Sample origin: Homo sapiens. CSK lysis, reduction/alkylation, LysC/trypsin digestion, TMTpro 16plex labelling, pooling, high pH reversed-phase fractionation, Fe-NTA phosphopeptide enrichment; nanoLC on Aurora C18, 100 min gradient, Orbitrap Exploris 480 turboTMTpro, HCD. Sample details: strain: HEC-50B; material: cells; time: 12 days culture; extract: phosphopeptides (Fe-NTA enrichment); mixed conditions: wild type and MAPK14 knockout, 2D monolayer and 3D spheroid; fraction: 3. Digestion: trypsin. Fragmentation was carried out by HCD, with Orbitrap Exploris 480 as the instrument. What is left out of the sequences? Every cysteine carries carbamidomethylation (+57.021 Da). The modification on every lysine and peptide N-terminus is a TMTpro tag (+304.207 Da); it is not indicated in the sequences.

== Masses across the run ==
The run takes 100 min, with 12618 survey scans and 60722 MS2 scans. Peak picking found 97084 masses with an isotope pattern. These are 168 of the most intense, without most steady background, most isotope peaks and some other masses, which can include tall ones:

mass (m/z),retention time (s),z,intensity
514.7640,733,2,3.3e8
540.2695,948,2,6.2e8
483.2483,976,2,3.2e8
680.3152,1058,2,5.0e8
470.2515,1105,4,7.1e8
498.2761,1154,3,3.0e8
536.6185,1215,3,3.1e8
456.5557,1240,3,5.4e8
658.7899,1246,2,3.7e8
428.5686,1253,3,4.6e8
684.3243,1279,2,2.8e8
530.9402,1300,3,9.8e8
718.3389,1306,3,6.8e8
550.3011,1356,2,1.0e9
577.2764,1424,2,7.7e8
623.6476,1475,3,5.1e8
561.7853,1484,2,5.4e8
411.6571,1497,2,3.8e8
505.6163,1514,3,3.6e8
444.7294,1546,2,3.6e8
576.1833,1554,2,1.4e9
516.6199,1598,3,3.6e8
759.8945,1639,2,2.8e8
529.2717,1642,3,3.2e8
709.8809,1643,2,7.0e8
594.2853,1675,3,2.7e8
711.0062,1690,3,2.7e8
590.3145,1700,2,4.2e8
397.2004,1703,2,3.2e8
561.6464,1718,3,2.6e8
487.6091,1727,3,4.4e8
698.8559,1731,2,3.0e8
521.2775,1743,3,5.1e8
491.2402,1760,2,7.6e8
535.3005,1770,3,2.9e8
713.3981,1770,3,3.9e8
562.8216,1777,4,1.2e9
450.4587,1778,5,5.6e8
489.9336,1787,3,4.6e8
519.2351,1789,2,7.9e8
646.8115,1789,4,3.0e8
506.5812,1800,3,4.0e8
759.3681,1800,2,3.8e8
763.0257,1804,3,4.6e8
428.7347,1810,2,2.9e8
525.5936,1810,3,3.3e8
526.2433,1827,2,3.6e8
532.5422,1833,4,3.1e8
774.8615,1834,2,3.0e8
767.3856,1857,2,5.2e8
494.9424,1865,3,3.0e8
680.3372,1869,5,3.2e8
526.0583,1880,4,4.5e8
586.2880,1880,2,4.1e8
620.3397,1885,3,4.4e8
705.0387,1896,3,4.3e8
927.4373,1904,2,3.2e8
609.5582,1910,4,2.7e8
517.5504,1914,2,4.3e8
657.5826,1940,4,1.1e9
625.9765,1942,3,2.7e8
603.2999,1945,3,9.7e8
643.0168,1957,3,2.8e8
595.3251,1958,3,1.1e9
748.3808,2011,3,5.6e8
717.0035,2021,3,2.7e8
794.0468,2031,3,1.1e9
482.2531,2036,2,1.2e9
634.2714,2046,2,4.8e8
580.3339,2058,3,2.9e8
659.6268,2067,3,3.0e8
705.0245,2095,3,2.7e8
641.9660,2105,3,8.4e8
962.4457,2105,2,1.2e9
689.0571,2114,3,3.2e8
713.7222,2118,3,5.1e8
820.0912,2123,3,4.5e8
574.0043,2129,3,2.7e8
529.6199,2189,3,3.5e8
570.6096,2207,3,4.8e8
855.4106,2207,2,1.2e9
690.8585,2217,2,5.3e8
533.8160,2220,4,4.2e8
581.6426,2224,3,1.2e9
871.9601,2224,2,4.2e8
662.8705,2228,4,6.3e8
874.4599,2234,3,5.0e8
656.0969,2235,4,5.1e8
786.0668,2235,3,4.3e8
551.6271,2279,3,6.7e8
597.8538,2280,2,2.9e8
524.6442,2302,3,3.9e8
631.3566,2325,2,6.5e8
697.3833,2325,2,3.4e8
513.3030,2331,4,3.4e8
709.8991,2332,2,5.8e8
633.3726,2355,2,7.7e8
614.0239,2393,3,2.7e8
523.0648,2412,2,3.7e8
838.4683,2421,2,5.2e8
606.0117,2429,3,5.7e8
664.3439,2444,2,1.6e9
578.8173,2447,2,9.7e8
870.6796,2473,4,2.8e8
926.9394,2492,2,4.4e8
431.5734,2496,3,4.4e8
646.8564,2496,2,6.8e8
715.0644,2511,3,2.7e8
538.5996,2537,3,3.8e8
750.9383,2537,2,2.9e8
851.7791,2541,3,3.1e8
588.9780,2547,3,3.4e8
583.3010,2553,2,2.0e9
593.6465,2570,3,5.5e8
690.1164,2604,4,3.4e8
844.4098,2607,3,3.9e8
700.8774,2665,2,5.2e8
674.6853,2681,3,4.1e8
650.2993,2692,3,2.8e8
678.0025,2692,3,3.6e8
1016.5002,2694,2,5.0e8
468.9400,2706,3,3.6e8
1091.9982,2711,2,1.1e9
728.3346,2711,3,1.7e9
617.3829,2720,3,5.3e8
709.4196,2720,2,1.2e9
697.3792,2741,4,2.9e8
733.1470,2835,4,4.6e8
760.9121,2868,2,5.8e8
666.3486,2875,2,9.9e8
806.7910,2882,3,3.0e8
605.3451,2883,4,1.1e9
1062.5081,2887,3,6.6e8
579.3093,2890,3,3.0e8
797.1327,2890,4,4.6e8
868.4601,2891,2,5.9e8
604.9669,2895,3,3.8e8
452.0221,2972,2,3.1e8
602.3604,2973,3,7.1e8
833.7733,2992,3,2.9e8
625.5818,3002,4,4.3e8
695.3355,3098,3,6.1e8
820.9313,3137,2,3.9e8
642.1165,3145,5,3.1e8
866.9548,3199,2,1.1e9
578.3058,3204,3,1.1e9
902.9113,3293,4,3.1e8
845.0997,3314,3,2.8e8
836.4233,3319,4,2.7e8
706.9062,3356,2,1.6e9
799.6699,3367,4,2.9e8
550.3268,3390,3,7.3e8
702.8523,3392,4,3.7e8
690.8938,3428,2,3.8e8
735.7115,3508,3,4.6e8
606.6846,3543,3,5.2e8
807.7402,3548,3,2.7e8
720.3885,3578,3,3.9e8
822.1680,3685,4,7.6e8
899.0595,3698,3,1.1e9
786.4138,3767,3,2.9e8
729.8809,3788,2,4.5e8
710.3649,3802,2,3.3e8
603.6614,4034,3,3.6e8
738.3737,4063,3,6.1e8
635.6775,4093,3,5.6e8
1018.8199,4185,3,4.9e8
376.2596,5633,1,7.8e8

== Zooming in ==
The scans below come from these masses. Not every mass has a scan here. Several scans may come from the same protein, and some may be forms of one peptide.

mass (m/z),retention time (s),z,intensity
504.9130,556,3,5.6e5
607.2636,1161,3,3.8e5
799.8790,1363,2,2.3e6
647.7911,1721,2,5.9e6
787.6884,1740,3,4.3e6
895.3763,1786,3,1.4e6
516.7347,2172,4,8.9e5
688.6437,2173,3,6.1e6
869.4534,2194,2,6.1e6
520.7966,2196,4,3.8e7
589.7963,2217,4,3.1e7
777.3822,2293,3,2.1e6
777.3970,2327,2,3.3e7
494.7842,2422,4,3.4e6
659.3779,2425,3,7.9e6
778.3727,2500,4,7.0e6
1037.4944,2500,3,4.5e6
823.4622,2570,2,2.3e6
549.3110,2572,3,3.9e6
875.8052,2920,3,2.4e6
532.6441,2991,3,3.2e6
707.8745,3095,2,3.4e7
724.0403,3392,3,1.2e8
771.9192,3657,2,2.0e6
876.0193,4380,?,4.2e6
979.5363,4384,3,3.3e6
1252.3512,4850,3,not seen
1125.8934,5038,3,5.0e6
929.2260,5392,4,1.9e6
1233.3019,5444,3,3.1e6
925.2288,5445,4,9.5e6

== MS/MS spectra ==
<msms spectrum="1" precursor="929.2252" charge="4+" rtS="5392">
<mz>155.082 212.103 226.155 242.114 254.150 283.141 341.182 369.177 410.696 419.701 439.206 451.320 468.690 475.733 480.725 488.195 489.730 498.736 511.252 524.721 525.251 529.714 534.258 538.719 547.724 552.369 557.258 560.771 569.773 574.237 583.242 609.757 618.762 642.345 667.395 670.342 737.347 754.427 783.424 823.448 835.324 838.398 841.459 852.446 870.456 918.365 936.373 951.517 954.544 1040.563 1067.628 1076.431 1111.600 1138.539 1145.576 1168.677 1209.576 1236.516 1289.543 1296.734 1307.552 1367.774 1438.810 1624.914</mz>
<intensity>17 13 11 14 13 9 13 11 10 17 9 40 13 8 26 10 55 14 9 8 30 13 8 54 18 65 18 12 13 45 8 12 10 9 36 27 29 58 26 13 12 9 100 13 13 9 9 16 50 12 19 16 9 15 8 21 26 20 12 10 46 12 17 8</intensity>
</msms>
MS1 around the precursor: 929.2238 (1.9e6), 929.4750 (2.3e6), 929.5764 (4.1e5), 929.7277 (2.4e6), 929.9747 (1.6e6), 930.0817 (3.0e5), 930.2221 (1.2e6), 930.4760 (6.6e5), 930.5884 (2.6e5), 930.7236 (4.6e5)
Suggested sequence: S[+79.9663]M[+15.9949]SETGTAAAPGVSSELLSVAAQTLLSSDTK
Estimated confidence: 0.65
Not ruled out: SM[+15.9949]S[+79.9663]ETGTAAAPGVSSELLSVAAQTLLSSDTK 0.35
Positional isomers that this scan does not fully resolve.
Source protein: Protein capicua homolog (CIC, Q96RK0)
Fragment annotation, taking the likeliest candidate: y1 = 451.320, y2 = 552.369, y3 = 667.395, y4 = 754.427, y5 = 841.459, y6 = 954.544, y7 = 1067.628, y8 = 1168.677, y9 = 1296.734, y10 = 1367.774, y11 = 1438.810, y13 = 1624.914, b4 = 835.324, b5 = 936.373, b9 = 1236.516, b10 = 1307.552, y5-H2O = 823.448, b4-H3PO4 = 737.347, b5-H3PO4 = 838.398, b5-H2O = 918.365, b7-H2O = 1076.431, b9-H3PO4 = 1138.539, b10-H3PO4 = 1209.576, b10-H2O = 1289.543, internal PG = 155.082, internal PGV = 254.150, internal PGVS = 341.182, internal PGVSSE = 557.258

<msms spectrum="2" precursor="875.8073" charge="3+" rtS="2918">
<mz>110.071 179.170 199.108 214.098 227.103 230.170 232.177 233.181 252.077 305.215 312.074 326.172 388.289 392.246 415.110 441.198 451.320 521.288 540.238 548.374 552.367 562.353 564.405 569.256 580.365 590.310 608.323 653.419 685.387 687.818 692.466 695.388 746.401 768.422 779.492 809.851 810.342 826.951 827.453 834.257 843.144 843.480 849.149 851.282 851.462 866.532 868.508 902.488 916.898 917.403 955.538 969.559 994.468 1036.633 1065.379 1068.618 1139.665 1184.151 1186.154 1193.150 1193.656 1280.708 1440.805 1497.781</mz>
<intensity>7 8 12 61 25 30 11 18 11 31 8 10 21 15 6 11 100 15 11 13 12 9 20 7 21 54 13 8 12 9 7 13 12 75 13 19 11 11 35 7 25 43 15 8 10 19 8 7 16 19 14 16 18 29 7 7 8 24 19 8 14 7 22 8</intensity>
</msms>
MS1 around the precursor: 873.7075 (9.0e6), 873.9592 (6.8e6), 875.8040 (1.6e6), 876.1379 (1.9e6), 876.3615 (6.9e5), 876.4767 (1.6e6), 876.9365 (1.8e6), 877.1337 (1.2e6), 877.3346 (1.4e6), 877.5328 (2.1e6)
Suggested sequence: SES[+79.9663]PQKEDGLSSQLK
Estimated confidence: 0.99
Source protein: Msx2-interacting protein (SPEN, Q96T58)
Fragment annotation: y1 = 451.320, y2 = 564.405, y3 = 692.466, y4 = 779.492, y5 = 866.532, y7 = 1036.633, y9 = 1280.708, y12 2+ = 969.559, b1 = 392.246, b2 = 521.288, b3-H3PO4 = 590.310, b8-H3PO4 2+ = 746.401, precursor-H3PO4 3+ = 843.144, internal PQKED = 902.488, whole tag = 305.215, precursor-H3PO4 3+ isotope = 843.480

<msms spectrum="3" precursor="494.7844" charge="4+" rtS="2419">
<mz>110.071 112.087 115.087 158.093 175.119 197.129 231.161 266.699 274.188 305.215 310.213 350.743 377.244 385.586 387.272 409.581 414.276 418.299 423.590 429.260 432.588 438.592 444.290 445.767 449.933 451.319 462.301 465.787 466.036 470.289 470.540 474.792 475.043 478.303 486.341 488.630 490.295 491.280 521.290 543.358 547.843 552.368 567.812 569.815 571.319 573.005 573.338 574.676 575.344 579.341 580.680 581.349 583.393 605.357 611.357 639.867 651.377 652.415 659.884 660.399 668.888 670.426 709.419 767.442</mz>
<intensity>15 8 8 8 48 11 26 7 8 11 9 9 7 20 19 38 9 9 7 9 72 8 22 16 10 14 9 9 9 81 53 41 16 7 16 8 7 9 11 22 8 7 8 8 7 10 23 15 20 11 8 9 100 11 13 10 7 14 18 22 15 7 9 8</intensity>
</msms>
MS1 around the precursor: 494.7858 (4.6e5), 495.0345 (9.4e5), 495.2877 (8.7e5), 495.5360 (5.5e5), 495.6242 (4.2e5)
Suggested sequence: RVPAVQRDS[+79.9663]PVIVR
Estimated confidence: 0.99
Source protein: Protein capicua homolog (CIC, Q96RK0)
Fragment annotation: y1 = 175.119, y2 = 274.188, y3 = 387.272, y4 = 486.341, y5 = 583.393, b1 2+ = 231.161, b5 2+ = 414.276, b6 2+ = 478.303, b8 3+ = 409.581, y1-NH3 = 158.093, y6-H3PO4 = 652.415, y7-H3PO4 = 767.442, y11-H3PO4 2+ = 611.357, y12-H3PO4 2+ = 659.884, y13-H3PO4 2+ = 709.419, b2-NH3 = 543.358, b7-NH3 2+ = 547.843, b8-NH3 2+ = 605.357, precursor-H3PO4 4+ = 470.289, internal VP = 197.129, internal PVI = 310.213, imm(R-NH3) = 112.087, whole tag = 305.215, precursor-H3PO4 4+ isotope = 470.540

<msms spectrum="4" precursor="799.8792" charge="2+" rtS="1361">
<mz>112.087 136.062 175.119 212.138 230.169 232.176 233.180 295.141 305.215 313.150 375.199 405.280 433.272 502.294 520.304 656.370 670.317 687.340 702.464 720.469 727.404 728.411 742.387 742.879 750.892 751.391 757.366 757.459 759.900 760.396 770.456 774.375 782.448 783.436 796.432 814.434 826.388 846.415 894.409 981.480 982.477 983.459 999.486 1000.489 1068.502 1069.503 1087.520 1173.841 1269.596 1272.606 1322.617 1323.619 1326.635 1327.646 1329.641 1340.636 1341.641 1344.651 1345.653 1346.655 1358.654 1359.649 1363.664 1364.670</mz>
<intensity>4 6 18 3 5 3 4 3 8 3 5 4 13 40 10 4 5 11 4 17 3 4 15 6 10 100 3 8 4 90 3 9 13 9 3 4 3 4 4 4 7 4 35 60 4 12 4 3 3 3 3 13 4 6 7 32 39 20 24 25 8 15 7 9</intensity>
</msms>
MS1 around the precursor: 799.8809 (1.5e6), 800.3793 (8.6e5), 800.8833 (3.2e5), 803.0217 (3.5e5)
Suggested sequence: QS[+79.9663]PGASPSQAER
Estimated confidence: 0.99
Source protein: Msx2-interacting protein (SPEN, Q96T58)
Fragment annotation: y1 = 175.119, y3 = 375.199, y6 = 687.340, y7 = 774.375, y10 = 999.486, b1 = 433.272, y6-NH3 = 670.317, y10-H2O = 981.480, y11-H3PO4 = 1068.502, b2-H3PO4 = 502.294, b4-H3PO4 = 656.370, b5-H3PO4 = 727.404, b6-H3PO4 = 814.434, b6-H2O = 894.409, a1 = 405.280, precursor-H3PO4 2+ = 750.892, internal PSQ-H2O = 295.141, internal PSQ = 313.150, imm(R-NH3) = 112.087, whole tag = 305.215

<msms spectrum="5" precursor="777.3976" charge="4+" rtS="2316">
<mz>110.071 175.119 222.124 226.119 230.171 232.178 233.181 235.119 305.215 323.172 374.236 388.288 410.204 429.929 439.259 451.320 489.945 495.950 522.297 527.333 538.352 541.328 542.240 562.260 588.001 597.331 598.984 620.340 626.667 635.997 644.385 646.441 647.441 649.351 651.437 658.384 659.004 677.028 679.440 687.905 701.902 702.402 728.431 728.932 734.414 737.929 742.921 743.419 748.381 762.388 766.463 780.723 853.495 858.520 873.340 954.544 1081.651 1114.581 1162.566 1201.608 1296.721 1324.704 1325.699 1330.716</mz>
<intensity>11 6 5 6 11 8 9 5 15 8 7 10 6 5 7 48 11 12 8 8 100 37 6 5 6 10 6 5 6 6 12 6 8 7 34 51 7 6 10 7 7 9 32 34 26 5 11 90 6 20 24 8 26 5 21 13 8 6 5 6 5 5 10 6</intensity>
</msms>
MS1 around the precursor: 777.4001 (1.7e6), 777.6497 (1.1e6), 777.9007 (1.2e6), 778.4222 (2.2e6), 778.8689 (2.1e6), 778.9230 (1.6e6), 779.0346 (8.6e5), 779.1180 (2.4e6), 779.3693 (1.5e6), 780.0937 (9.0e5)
Suggested sequence: QSEKPHST[+79.9663]PPQSCTSDLSK
Estimated confidence: 0.95
Source protein: Msx2-interacting protein (SPEN, Q96T58)
Fragment annotation: y1 = 451.320, y2 = 538.352, y3 = 651.437, y4 = 766.463, y5 = 853.495, y6 = 954.544, y7 = 1114.581, y8 = 1201.608, y11 2+ = 762.388, b3 = 649.351, b4 = 1081.651, b4 2+ = 541.328, b6 2+ = 658.384, b6 3+ = 439.259, b7 2+ = 701.902, b11 3+ = 635.997, b8-H3PO4 2+ = 743.419, internal PQ = 226.119, internal PH = 235.119, internal PPQ = 323.172, internal PPQS = 410.204, imm(H) = 110.071, whole tag = 305.215, b7 2+ isotope = 702.402

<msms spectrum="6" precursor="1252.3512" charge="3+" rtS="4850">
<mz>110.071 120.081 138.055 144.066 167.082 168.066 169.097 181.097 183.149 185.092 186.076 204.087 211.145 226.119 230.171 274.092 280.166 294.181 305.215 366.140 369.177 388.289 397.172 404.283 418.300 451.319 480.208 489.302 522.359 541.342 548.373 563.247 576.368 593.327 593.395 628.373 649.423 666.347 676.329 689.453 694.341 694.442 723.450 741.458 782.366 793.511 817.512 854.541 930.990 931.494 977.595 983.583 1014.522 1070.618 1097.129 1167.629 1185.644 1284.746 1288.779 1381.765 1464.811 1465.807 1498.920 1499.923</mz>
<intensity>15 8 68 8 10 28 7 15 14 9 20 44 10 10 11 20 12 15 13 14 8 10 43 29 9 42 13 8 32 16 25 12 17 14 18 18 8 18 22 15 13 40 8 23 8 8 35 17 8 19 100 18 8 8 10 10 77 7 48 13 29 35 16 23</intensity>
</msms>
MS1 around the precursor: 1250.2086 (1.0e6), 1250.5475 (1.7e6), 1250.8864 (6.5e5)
Suggested sequence: VHSIIESDPVT[+79.9663]PPSDPSIPIPTLPSVTAAK with an M+1 precursor
Estimated confidence: 0.75
Not ruled out: VHSIIESDPVTPPS[+79.9663]DPSIPIPTLPSVTAAK with an M+1 precursor 0.20
Positional isomers that this scan does not fully resolve.
Source protein: Msx2-interacting protein (SPEN, Q96T58)
Fragment annotation, taking the likeliest candidate: y1 = 451.319, y2 = 522.359, y3 = 593.395, y4 = 694.442, y5 = 793.511, y7 = 977.595, y7 2+ = 489.302, y10 = 1288.779, y12 = 1498.920, b1 = 404.283, b2 = 541.342, b3 = 628.373, b4 = 741.458, b5 = 854.541, b6 = 983.583, b7 = 1070.618, b8 = 1185.644, b8 2+ = 593.327, b10 = 1381.765, y3-NH3 = 576.368, b4-H2O = 723.450, b8-H2O = 1167.629, b11-H3PO4 = 1464.811, b15-H3PO4 2+ = 930.990, internal PS-H2O = 167.082, internal IP-CO = 183.149, internal PS = 185.092, internal IP = 211.145, internal PPSD = 397.172, imm(H) = 110.071, whole tag = 305.215, b15-H3PO4 2+ isotope = 931.494, b11-H3PO4 isotope = 1465.807, y12 isotope = 1499.923

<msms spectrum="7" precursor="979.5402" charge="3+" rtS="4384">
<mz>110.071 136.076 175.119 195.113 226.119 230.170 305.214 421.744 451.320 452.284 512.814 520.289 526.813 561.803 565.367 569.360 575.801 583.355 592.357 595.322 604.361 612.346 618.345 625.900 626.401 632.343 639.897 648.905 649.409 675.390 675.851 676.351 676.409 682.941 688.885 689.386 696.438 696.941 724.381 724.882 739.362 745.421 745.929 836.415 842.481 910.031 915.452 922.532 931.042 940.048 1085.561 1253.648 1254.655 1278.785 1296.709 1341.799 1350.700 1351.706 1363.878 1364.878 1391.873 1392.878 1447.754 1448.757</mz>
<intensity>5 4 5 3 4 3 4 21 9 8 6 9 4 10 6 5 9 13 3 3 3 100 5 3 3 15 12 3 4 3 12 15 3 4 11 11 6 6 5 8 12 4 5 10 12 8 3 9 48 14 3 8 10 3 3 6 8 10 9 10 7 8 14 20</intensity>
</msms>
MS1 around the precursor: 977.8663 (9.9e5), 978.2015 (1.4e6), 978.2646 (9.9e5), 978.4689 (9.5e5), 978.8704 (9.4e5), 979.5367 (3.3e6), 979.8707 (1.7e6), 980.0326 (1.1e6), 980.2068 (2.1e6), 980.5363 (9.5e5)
Suggested sequence: SRQPS[+79.9663]PLLLLPPPAGLTSDPGPSVR
Estimated confidence: 0.98
Source protein: Protein capicua homolog (CIC, Q96RK0)
Fragment annotation: y1 = 175.119, y6 = 612.346, y9 = 915.452, y11 = 1085.561, y13 = 1253.648, y14 = 1350.700, y14 2+ = 675.851, y15 = 1447.754, y15 2+ = 724.381, b3 = 676.409, b7 2+ = 575.801, b8 2+ = 632.343, b9 2+ = 688.885, b10 2+ = 745.421, b12 2+ = 842.481, y6-NH3 = 595.322, b5-H3PO4 2+ = 421.744, b7-H3PO4 2+ = 526.813, b8-H3PO4 2+ = 583.355, b9-H3PO4 = 1278.785, b9-H3PO4 2+ = 639.897, b10-H3PO4 = 1391.873, b10-H3PO4 2+ = 696.438, internal PP = 195.113, internal QP = 226.119, whole tag = 305.214, y14 2+ isotope = 676.351, b9 2+ isotope = 689.386, b10-H3PO4 2+ isotope = 696.941, y15 2+ isotope = 724.882, b10 2+ isotope = 745.929, y13 isotope = 1254.655, y14 isotope = 1351.706, b10-H3PO4 isotope = 1392.878, y15 isotope = 1448.757

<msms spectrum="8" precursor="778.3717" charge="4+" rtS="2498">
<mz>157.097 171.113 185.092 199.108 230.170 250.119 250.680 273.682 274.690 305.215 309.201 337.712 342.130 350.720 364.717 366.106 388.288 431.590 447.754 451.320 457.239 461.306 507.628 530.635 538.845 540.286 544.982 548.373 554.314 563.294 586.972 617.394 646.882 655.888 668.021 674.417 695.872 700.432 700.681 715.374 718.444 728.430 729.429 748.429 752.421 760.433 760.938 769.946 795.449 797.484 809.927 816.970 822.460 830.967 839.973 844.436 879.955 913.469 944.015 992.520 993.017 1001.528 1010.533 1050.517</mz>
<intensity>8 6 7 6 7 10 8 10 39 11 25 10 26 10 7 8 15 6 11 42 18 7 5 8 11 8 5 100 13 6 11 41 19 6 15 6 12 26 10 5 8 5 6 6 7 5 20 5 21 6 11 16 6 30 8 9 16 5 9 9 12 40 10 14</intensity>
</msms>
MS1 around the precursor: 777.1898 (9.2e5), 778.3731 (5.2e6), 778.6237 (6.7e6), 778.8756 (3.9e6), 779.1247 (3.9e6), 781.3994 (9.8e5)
Suggested sequence: RKNS[+79.9663]TDLDS[+79.9663]APEDPTS[+79.9663]PK
Estimated confidence: 0.95
Source protein: Protein capicua homolog (CIC, Q96RK0)
Fragment annotation: y1 = 451.320, y2 = 548.373, y2 2+ = 274.690, y3 = 715.374, y5 = 913.469, y5 2+ = 457.239, b6 2+ = 695.872, b7 2+ = 752.421, b8 2+ = 809.927, b8 3+ = 540.286, y3-H3PO4 = 617.394, y3-H3PO4 2+ = 309.201, y4-H3PO4 = 718.444, b4-H3PO4 2+ = 538.845, b6-H3PO4 2+ = 646.882, b8-H3PO4 2+ = 760.938, b9-H3PO4 2+ = 844.436, b10-H3PO4 2+ = 879.955, b13-H3PO4 2+ = 1050.517, internal PT-CO = 171.113, internal PT = 199.108, internal PED = 342.130, internal PTS[+79.9663] = 366.106, whole tag = 305.215

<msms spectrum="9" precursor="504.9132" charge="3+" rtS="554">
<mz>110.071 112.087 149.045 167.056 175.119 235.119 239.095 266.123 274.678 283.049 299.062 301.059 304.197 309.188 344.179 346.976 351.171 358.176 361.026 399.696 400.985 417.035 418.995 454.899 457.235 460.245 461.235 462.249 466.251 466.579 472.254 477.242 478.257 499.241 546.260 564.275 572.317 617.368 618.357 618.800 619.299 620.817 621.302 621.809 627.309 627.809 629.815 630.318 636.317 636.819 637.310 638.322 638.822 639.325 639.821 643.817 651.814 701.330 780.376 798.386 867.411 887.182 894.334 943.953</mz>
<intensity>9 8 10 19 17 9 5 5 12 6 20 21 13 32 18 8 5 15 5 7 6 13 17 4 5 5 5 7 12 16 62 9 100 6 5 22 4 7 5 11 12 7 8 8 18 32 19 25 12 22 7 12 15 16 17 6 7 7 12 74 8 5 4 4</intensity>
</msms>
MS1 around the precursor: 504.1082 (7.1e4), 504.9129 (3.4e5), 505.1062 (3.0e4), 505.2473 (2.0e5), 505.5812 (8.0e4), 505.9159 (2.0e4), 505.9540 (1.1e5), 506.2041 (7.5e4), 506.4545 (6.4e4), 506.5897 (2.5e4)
Suggested sequence: SRS[+79.9663]PHSSQSR
Estimated confidence: 0.98
Source protein: Msx2-interacting protein (SPEN, Q96T58)
Fragment annotation: y1 = 175.119, y4 = 477.242, y5 = 564.275, y6 = 701.330, y6 2+ = 351.171, y7 = 798.386, y7 2+ = 399.696, b2 2+ = 274.678, b3 2+ = 358.176, y5-H2O = 546.260, y7-H2O = 780.376, y8-H3PO4 = 867.411, b3-H3PO4 = 617.368, b3-H3PO4 2+ = 309.188, b9-H3PO4 2+ = 620.817, precursor-H3PO4 3+ = 472.254, precursor-NH3 3+ = 499.241, imm(H) = 110.071, imm(R-NH3) = 112.087

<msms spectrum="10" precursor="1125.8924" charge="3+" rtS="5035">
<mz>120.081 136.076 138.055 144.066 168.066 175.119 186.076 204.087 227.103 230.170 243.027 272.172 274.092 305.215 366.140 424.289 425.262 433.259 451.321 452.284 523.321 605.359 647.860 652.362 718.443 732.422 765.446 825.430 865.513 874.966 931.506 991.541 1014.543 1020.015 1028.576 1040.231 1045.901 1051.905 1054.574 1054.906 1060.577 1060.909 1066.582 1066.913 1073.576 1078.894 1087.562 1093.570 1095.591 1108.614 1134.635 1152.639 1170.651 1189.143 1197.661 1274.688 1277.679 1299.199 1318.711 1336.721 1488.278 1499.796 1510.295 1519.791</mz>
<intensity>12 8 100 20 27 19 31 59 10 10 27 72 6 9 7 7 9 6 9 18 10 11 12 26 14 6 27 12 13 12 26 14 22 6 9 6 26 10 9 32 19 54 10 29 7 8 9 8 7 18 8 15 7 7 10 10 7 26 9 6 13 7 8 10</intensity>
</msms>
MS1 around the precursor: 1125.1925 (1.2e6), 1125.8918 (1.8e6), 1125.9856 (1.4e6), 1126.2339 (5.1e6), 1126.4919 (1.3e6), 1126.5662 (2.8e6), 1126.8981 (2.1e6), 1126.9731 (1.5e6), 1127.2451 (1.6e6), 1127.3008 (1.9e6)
Suggested sequence: FAELPEFRPEEVLPS[+79.9663]PTLQSLATS[+79.9663]PR
Estimated confidence: 0.60
Not ruled out: FAELPEFRPEEVLPS[+79.9663]PTLQS[+79.9663]LATSPR 0.20; FAELPEFRPEEVLPS[+79.9663]PT[+79.9663]LQSLATSPR 0.05; none of these 0.15
Positional isomers that this scan does not fully resolve.
Source protein: Protein capicua homolog (CIC, Q96RK0)
Fragment annotation, taking the likeliest candidate: y1 = 175.119, y2 = 272.172, b1 = 452.284, b2 = 523.321, b3 = 652.362, b4 = 765.446, b6 = 991.541, b8 2+ = 647.860, b11 2+ = 825.430, b12 2+ = 874.966, b13 2+ = 931.506, y11-H3PO4 = 1152.639, b8-NH3 = 1277.679, b15-H3PO4 2+ = 1014.543, a1 = 424.289, imm(F) = 120.081, whole tag = 305.215

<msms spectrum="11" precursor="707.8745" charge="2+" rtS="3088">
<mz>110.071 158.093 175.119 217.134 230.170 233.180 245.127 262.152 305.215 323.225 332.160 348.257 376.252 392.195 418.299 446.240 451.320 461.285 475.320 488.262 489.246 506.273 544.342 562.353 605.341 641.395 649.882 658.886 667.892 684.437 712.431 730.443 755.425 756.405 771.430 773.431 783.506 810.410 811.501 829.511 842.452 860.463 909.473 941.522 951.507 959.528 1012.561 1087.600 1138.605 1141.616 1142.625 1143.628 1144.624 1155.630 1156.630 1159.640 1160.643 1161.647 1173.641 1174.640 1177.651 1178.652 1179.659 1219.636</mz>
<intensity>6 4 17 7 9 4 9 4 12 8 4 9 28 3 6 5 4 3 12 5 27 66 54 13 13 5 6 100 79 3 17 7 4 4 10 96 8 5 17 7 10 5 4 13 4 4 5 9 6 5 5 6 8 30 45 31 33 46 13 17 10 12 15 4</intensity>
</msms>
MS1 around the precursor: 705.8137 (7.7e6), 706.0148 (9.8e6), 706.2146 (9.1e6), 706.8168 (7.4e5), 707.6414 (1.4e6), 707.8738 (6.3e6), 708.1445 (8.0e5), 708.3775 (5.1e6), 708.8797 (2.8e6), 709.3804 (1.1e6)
Suggested sequence: AVS[+79.9663]PAVPFSR
Estimated confidence: 0.99
Source protein: Protein capicua homolog (CIC, Q96RK0)
Fragment annotation: y1 = 175.119, y2 = 262.152, y4 = 506.273, y5 = 605.341, y7 = 773.431, b1 = 376.252, b2 = 475.320, b5 = 810.410, b6 = 909.473, y1-NH3 = 158.093, y2-NH3 = 245.127, y3-NH3 = 392.195, y4-H2O = 488.262, y4-NH3 = 489.246, y7-H2O = 755.425, y7-NH3 = 756.405, y8-H3PO4 = 842.452, y9-H3PO4 = 941.522, b3-H3PO4 = 544.342, b4-H3PO4 = 641.395, b5-H3PO4 = 712.431, b6-H3PO4 = 811.501, a1 = 348.257, precursor-H3PO4 2+ = 658.886, internal PFS = 332.160, whole tag = 305.215

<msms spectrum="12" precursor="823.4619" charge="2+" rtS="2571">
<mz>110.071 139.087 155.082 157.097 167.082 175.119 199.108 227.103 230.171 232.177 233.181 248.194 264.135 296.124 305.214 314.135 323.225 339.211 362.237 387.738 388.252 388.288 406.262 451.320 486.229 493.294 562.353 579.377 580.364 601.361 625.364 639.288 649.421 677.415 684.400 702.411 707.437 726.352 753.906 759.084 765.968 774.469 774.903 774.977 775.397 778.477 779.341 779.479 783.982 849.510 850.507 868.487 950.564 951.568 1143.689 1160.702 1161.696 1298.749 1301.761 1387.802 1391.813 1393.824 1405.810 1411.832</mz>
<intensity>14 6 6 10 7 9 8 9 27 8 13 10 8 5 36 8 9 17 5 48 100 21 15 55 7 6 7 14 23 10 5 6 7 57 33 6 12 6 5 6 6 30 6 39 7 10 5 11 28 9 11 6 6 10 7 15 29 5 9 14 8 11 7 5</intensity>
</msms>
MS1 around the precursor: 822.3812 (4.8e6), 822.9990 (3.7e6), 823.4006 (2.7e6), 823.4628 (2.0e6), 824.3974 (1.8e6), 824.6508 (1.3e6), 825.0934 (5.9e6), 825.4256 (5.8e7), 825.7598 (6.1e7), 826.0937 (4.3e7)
Suggested sequence: T[+79.9663]PLTAAQQK
Estimated confidence: 0.99
Source protein: Protein capicua homolog (CIC, Q96RK0)
Fragment annotation: y1 = 451.320, y2 = 579.377, y3 = 707.437, y4 = 778.477, y5 = 849.510, y6 = 950.564, y8 = 1160.702, b1 = 486.229, y2-NH3 = 562.353, y8-NH3 = 1143.689, precursor-H3PO4 2+ = 774.469, whole tag = 305.214, precursor-H3PO4 2+ isotope = 774.977

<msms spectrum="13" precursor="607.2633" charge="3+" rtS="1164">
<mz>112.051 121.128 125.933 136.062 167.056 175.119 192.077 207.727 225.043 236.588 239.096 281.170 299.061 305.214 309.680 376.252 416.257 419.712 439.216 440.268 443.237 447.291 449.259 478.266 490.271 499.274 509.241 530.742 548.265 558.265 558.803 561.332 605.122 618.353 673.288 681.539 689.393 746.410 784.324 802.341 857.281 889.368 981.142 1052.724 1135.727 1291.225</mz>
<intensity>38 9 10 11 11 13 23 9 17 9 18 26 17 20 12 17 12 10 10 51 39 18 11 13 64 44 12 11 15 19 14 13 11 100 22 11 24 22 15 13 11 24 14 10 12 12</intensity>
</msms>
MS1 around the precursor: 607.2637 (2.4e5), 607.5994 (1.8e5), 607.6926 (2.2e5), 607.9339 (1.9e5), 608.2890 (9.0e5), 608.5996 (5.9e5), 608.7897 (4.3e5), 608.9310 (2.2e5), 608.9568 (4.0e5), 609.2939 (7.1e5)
Suggested sequence: AAGGGAGSSEDDAQS[+79.9663]R
Estimated confidence: 0.99
Source protein: Golgi phosphoprotein 3 (GOLPH3, Q9H4A6)
Fragment annotation: y1 = 175.119, b1 = 376.252, b2 = 447.291, b4 = 561.332, b5 = 618.353, b6 = 689.393, b7 = 746.410, y4-H3PO4 = 443.237, y5-H3PO4 = 558.265, y6-H3PO4 = 673.288, y8-H3PO4 = 889.368, whole tag = 305.214

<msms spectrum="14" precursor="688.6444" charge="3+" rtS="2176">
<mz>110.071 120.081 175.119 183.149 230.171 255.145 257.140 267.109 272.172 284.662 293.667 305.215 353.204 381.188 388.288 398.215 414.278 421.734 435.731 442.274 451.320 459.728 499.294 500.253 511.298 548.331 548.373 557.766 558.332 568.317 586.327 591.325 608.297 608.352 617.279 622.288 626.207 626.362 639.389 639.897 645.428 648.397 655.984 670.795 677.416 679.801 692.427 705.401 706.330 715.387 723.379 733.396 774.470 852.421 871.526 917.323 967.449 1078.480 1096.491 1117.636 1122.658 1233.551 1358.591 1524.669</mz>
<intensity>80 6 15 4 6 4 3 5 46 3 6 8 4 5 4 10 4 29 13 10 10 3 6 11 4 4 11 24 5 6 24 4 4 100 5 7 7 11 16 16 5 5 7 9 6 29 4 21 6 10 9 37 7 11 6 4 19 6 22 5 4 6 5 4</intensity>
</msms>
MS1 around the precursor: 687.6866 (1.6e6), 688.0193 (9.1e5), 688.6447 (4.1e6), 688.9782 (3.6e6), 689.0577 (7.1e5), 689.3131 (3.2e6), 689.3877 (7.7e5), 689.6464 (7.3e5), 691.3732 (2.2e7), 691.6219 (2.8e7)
Suggested sequence: HGSFHEDEDPIGS[+79.9663]PR
Estimated confidence: 0.99
Source protein: Msx2-interacting protein (SPEN, Q96T58)
Fragment annotation: y1 = 175.119, y2 = 272.172, y6 = 706.330, b1 = 442.274, b2 = 499.294, b3 = 586.327, b3 2+ = 293.667, b4 = 733.396, b5 2+ = 435.731, b6 2+ = 500.253, b7 2+ = 557.766, b8 2+ = 622.288, b9 = 1358.591, b9 2+ = 679.801, y2-NH3 = 255.145, y4-H3PO4 = 398.215, y5-H3PO4 = 511.298, y6-H3PO4 = 608.352, y7-H3PO4 = 723.379, y8-H3PO4 = 852.421, y9-H3PO4 = 967.449, y11-H3PO4 = 1233.551, y11-H3PO4 2+ = 617.279, y14-H3PO4 = 1524.669, b3-H2O = 568.317, b3-H2O 2+ = 284.662, b4-H2O = 715.387, b9-H2O 2+ = 670.795, a1 = 414.278, a3 = 558.332, a4 = 705.401, precursor-H3PO4 3+ = 655.984, internal HE = 267.109, imm(H) = 110.071, imm(F) = 120.081, whole tag = 305.215

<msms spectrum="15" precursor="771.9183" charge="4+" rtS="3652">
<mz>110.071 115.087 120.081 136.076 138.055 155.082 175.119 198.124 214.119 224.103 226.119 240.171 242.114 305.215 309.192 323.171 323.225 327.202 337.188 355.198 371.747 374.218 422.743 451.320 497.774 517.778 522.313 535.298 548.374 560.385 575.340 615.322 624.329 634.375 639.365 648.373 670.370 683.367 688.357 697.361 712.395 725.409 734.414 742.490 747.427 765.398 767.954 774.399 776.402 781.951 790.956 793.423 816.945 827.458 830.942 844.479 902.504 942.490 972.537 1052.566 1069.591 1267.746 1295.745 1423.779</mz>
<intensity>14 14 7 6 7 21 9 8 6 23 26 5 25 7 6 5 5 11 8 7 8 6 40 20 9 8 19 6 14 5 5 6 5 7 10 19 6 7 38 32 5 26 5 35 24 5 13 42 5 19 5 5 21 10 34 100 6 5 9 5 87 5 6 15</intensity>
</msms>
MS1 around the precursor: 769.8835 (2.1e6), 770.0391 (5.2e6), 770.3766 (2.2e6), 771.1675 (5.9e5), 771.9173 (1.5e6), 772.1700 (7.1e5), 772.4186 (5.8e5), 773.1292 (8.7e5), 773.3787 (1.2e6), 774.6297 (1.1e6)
Suggested sequence: VRLS[+79.9663]PGPSSQPGLPGSLPQPPQPLHR with an M+1 precursor
Estimated confidence: 0.99
Source protein: Protein capicua homolog (CIC, Q96RK0)
Fragment annotation: y1 = 175.119, y4 = 522.313, y6 = 747.427, y6 2+ = 374.218, y7 = 844.479, y7 2+ = 422.743, y8 = 972.537, y9 = 1069.591, y9 2+ = 535.298, y13 = 1423.779, y13 2+ = 712.395, b2 = 560.385, b6 2+ = 497.774, b10 2+ = 697.361, b12 2+ = 774.399, b13 2+ = 830.942, y7-NH3 = 827.458, y9-NH3 = 1052.566, b4-H3PO4 = 742.490, b4-H3PO4 2+ = 371.747, b9-H2O 2+ = 624.329, b10-H3PO4 = 1295.745, b10-H3PO4 2+ = 648.373, b10-H2O 2+ = 688.357, b12-H3PO4 2+ = 725.409, b12-H2O 2+ = 765.398, b13-H3PO4 2+ = 781.951, b16-H3PO4 2+ = 902.504, b16-H2O 2+ = 942.490, internal PG = 155.082, internal QP-CO = 198.124, internal GPS-H2O = 224.103, internal QP = 226.119, internal GPS = 242.114, internal PQP = 323.171, internal LPGS = 355.198, internal PPQPLH = 670.370, imm(H) = 110.071, whole tag = 305.215

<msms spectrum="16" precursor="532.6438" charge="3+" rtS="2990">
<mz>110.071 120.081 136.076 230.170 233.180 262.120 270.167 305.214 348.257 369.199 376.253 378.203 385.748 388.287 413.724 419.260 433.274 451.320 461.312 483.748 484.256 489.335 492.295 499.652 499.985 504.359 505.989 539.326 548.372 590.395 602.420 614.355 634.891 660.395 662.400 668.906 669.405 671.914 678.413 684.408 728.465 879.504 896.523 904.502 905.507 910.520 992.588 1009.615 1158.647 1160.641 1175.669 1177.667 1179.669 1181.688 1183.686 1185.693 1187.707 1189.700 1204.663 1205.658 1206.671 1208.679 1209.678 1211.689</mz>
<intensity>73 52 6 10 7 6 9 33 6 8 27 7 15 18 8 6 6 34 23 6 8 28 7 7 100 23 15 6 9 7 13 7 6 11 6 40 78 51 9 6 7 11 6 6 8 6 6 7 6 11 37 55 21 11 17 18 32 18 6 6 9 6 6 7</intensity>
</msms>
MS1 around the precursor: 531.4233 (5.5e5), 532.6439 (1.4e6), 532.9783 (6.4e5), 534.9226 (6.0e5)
Suggested sequence: AILGS[+79.9663]YRK
Estimated confidence: 0.60
Not ruled out: none of these 0.40
Source protein: Protein capicua homolog (CIC, Q96RK0), if the peptide is right
Fragment annotation: y1 = 451.320, y3 2+ = 385.748, b1 = 376.253, b2 = 489.335, b3 = 602.420, y2-NH3 = 590.395, y5-H3PO4 = 896.523, y6-H3PO4 = 1009.615, b5-H3PO4 = 728.465, a1 = 348.257, precursor-H3PO4 3+ = 499.985, imm(Y) = 136.076, whole tag = 305.214

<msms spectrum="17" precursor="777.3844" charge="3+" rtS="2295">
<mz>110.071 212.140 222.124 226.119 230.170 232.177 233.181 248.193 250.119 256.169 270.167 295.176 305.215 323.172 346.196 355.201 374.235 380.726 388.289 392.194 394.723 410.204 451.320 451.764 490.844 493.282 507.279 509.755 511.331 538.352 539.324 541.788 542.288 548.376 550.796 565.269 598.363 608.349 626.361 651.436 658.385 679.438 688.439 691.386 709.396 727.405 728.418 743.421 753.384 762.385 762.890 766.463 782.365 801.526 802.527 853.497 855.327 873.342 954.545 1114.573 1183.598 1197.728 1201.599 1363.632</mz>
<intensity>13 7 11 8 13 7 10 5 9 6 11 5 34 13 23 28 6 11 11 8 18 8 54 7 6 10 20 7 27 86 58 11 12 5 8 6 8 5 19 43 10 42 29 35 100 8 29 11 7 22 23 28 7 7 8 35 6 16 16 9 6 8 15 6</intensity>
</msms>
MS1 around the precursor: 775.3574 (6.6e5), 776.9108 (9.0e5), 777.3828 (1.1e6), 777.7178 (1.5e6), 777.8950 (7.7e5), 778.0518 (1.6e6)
Against scan 5, the neutral mass is about 776.43 Da lighter. Shared peaks include scan 5's y2, y3, y4, y5, y6, y7, y8 and y11 2+. Shifted by that mass, divided by the ion's charge: that scan's b6 2+ to 270.167 (b2 2+ here).
Suggested sequence: PHST[+79.9663]PPQSCTSDLSK
Estimated confidence: 0.95
Source protein: Msx2-interacting protein (SPEN, Q96T58)
Fragment annotation: y1 = 451.320, y2 = 538.352, y3 = 651.436, y4 = 766.463, y5 = 853.497, y6 = 954.545, y7 = 1114.573, y8 = 1201.599, y11 2+ = 762.385, b2 = 539.324, b2 2+ = 270.167, b3 = 626.361, b7 2+ = 565.269, y8-H2O = 1183.598, y11-H2O 2+ = 753.384, b3-H2O = 608.349, b4-H3PO4 = 709.396, b4-H3PO4 2+ = 355.201, a2 = 511.331, a3 = 598.363, internal PQ = 226.119, internal PPQ = 323.172, internal PPQS = 410.204, imm(H) = 110.071, whole tag = 305.215, y11 2+ isotope = 762.890

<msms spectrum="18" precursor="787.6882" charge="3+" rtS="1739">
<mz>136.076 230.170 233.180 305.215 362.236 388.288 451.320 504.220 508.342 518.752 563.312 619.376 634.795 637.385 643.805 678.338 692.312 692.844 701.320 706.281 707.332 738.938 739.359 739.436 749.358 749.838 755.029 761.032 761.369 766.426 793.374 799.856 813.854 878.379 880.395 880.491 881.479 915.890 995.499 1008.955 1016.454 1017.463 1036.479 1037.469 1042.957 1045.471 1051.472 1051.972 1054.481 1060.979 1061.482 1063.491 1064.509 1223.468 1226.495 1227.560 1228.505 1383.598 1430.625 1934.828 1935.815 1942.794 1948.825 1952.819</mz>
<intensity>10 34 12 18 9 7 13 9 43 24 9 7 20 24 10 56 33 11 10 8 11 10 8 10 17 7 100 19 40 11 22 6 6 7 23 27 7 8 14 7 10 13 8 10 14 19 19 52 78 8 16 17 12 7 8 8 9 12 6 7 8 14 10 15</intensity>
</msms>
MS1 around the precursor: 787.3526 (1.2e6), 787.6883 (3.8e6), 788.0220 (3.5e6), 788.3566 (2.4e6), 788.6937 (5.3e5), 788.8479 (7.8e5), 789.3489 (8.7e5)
Suggested sequence: GSNDSDRYS[+79.9663]DNEEGK
Estimated confidence: 0.99
Source protein: Lamina-associated polypeptide 2, isoform alpha (TMPO, P42166)
Fragment annotation: y1 = 451.320, y2 = 508.342, y3 = 637.385, y4 = 766.426, y6 = 995.499, b1 = 362.236, b3 = 563.312, b4 = 678.338, b6 = 880.395, b7 2+ = 518.752, y3-H2O = 619.376, y7-H3PO4 = 1064.509, y11-H3PO4 2+ = 793.374, b9-H3PO4 2+ = 634.795, b10-H3PO4 = 1383.598, b10-H3PO4 2+ = 692.312, b12-H3PO4 2+ = 813.854, b13-H3PO4 2+ = 878.379, precursor-H3PO4 3+ = 755.029, imm(Y) = 136.076, whole tag = 305.215

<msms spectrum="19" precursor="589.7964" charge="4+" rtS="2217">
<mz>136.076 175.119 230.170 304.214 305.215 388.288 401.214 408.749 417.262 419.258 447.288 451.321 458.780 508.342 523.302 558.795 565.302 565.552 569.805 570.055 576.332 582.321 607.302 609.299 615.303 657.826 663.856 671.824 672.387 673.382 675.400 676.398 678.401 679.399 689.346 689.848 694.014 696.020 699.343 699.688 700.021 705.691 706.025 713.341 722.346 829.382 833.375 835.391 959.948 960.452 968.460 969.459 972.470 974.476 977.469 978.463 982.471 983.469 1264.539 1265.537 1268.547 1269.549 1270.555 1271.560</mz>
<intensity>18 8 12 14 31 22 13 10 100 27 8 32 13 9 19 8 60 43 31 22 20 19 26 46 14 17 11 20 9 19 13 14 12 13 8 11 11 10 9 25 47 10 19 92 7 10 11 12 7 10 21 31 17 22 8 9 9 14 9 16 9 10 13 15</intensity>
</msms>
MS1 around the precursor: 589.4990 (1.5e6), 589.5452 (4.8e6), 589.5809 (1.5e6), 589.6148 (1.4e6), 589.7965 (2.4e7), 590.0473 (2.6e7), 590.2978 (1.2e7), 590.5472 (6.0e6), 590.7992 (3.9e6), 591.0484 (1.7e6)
Suggested sequence: NYCSLRDET[+79.9663]PERK
Estimated confidence: 0.99
Source protein: Msx2-interacting protein (SPEN, Q96T58)
Fragment annotation: y1 = 451.321, y2 2+ = 304.214, y4 2+ = 417.262, y12 2+ = 969.459, b1 = 419.258, b2 = 582.321, b4 = 829.382, b7 2+ = 607.302, b8 2+ = 671.824, y4-NH3 2+ = 408.749, y5-H3PO4 2+ = 458.780, y6-H3PO4 2+ = 523.302, y8-NH3 2+ = 699.343, y12-H2O 2+ = 960.452, b9-H3PO4 2+ = 713.341, precursor-H3PO4 4+ = 565.302, imm(Y) = 136.076, whole tag = 305.215, precursor-H3PO4 4+ isotope = 565.552

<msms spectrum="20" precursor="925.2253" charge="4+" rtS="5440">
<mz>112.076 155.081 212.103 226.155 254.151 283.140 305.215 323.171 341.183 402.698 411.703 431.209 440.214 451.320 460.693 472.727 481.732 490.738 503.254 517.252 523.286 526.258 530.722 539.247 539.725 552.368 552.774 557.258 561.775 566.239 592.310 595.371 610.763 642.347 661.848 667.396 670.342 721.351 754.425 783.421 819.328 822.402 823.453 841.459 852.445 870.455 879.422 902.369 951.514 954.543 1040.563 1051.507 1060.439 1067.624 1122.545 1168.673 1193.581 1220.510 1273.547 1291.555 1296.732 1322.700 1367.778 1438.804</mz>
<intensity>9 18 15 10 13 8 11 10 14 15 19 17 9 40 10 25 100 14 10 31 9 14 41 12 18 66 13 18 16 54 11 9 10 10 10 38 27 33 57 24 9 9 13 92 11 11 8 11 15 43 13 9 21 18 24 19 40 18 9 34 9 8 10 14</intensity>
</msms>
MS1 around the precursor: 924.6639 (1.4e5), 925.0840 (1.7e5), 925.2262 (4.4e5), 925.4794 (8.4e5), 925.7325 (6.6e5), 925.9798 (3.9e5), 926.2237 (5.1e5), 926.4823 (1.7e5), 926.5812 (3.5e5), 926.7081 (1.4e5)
Suggested sequence: SMS[+79.9663]ETGTAAAPGVSSELLSVAAQTLLSSDTK
Estimated confidence: 0.90
Not ruled out: S[+79.9663]MSETGTAAAPGVSSELLSVAAQTLLSSDTK 0.10
Positional isomers that this scan does not fully resolve.
Source protein: Protein capicua homolog (CIC, Q96RK0)
Fragment annotation, taking the likeliest candidate: y1 = 451.320, y2 = 552.368, y3 = 667.396, y4 = 754.425, y5 = 841.459, y6 = 954.543, y7 = 1067.624, y8 = 1168.673, y9 = 1296.732, y10 = 1367.778, y11 = 1438.804, b2 = 523.286, b4 = 819.328, b9 = 1220.510, b10 = 1291.555, y5-H2O = 823.453, b3-H3PO4 = 592.310, b4-H3PO4 = 721.351, b5-H3PO4 = 822.402, b5-H2O = 902.369, b6-H3PO4 = 879.422, b7-H2O = 1060.439, b8-H3PO4 = 1051.507, b9-H3PO4 = 1122.545, b10-H3PO4 = 1193.581, b10-H2O = 1273.547, internal PG = 155.081, internal PGV = 254.151, internal PGVS = 341.183, internal PGVSSE = 557.258, whole tag = 305.215

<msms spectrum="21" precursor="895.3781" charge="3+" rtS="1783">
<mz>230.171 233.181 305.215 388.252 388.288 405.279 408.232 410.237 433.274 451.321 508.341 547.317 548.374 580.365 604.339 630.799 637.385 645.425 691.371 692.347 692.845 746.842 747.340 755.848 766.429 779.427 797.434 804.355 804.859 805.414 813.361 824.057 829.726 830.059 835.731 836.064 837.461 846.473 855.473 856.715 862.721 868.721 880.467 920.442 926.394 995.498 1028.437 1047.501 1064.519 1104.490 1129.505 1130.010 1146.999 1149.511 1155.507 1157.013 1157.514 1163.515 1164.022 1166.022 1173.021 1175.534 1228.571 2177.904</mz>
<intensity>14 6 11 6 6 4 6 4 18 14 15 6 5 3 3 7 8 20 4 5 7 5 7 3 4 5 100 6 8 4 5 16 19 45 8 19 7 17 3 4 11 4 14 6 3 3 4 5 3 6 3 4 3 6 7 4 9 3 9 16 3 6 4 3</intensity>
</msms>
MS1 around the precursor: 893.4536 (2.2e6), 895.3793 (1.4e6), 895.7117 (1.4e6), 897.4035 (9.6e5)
Suggested sequence: QNGSNDS[+79.9663]DRYS[+79.9663]DNEEGK with an M+1 precursor
Estimated confidence: 0.95
Source protein: Lamina-associated polypeptide 2, isoform alpha (TMPO, P42166)
Fragment annotation: y1 = 451.321, y2 = 508.341, y3 = 637.385, y4 = 766.429, y5 = 880.467, y6 = 995.498, b1 = 433.274, b2 = 547.317, b3 = 604.339, b4 = 691.371, b5 = 805.414, b6 = 920.442, y7-H3PO4 = 1064.519, y9-H3PO4 2+ = 692.347, b8-H3PO4 = 1104.490, b9-H3PO4 2+ = 630.799, a1 = 405.279, whole tag = 305.215, y9-H3PO4 2+ isotope = 692.845

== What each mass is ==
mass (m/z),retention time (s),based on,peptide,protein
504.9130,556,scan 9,SRS[+79.9663]PHSSQSR,SPEN
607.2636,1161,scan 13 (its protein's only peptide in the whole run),AAGGGAGSSEDDAQS[+79.9663]R,GOLPH3 (rests on one peptide)
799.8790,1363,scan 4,QS[+79.9663]PGASPSQAER,SPEN
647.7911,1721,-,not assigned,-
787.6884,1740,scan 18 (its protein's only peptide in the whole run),GSNDSDRYS[+79.9663]DNEEGK,TMPO (rests on one peptide)
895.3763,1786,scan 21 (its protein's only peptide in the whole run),QNGSNDS[+79.9663]DRYS[+79.9663]DNEEGK with an M+1 precursor,TMPO (rests on one peptide)
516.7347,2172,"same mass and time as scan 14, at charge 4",HGSFHEDEDPIGS[+79.9663]PR,SPEN
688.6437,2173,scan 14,HGSFHEDEDPIGS[+79.9663]PR,SPEN
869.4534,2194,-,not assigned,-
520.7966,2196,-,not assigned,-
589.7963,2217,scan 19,NYCSLRDET[+79.9663]PERK,SPEN
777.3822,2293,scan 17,PHST[+79.9663]PPQSCTSDLSK,SPEN
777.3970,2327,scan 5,QSEKPHST[+79.9663]PPQSCTSDLSK,SPEN
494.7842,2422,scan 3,RVPAVQRDS[+79.9663]PVIVR,CIC
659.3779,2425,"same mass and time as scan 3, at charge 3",RVPAVQRDS[+79.9663]PVIVR,CIC
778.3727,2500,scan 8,RKNS[+79.9663]TDLDS[+79.9663]APEDPTS[+79.9663]PK,CIC
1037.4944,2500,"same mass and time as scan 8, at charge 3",RKNS[+79.9663]TDLDS[+79.9663]APEDPTS[+79.9663]PK,CIC
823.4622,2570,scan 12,T[+79.9663]PLTAAQQK,CIC
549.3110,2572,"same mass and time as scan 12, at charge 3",T[+79.9663]PLTAAQQK,CIC
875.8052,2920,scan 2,SES[+79.9663]PQKEDGLSSQLK,SPEN
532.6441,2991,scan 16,AILGS[+79.9663]YRK (uncertain),"CIC, if the peptide is right"
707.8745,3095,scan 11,AVS[+79.9663]PAVPFSR,CIC
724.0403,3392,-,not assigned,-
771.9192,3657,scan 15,VRLS[+79.9663]PGPSSQPGLPGSLPQPPQPLHR with an M+1 precursor,CIC
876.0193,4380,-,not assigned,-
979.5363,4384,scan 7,SRQPS[+79.9663]PLLLLPPPAGLTSDPGPSVR,CIC
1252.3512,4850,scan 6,VHSIIESDPVT[+79.9663]PPSDPSIPIPTLPSVTAAK with an M+1 precursor (site uncertain),SPEN
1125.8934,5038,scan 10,FAELPEFRPEEVLPS[+79.9663]PTLQSLATS[+79.9663]PR (site uncertain),CIC
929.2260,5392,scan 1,S[+79.9663]M[+15.9949]SETGTAAAPGVSSELLSVAAQTLLSSDTK (site uncertain),CIC
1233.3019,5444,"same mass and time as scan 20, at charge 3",SMS[+79.9663]ETGTAAAPGVSSELLSVAAQTLLSSDTK (site uncertain),CIC
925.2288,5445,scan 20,SMS[+79.9663]ETGTAAAPGVSSELLSVAAQTLLSSDTK (site uncertain),CIC

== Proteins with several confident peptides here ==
- Scans 1, 3, 7, 8, 10, 11, 12, 15 and 20: 8 peptides of Protein capicua homolog (CIC, Q96RK0). These scans cover residues 298-323, 472-480, 766-814, 1208-1238, 2268-2293 and 2303-2320 of its 2517 residues. Scan 16 may belong here too.
- Scans 2, 4, 5, 6, 9, 14, 17 and 19: 8 peptides of Msx2-interacting protein (SPEN, Q96T58). These scans cover residues 242-251, 735-746, 1132-1144, 1266-1280, 2124-2138, 2386-2404 and 2450-2479 of its 3664 residues.
- Scans 18 and 21: 2 peptides of Lamina-associated polypeptide 2, isoform alpha (TMPO, P42166). These scans cover residues 174-190 of its 694 residues.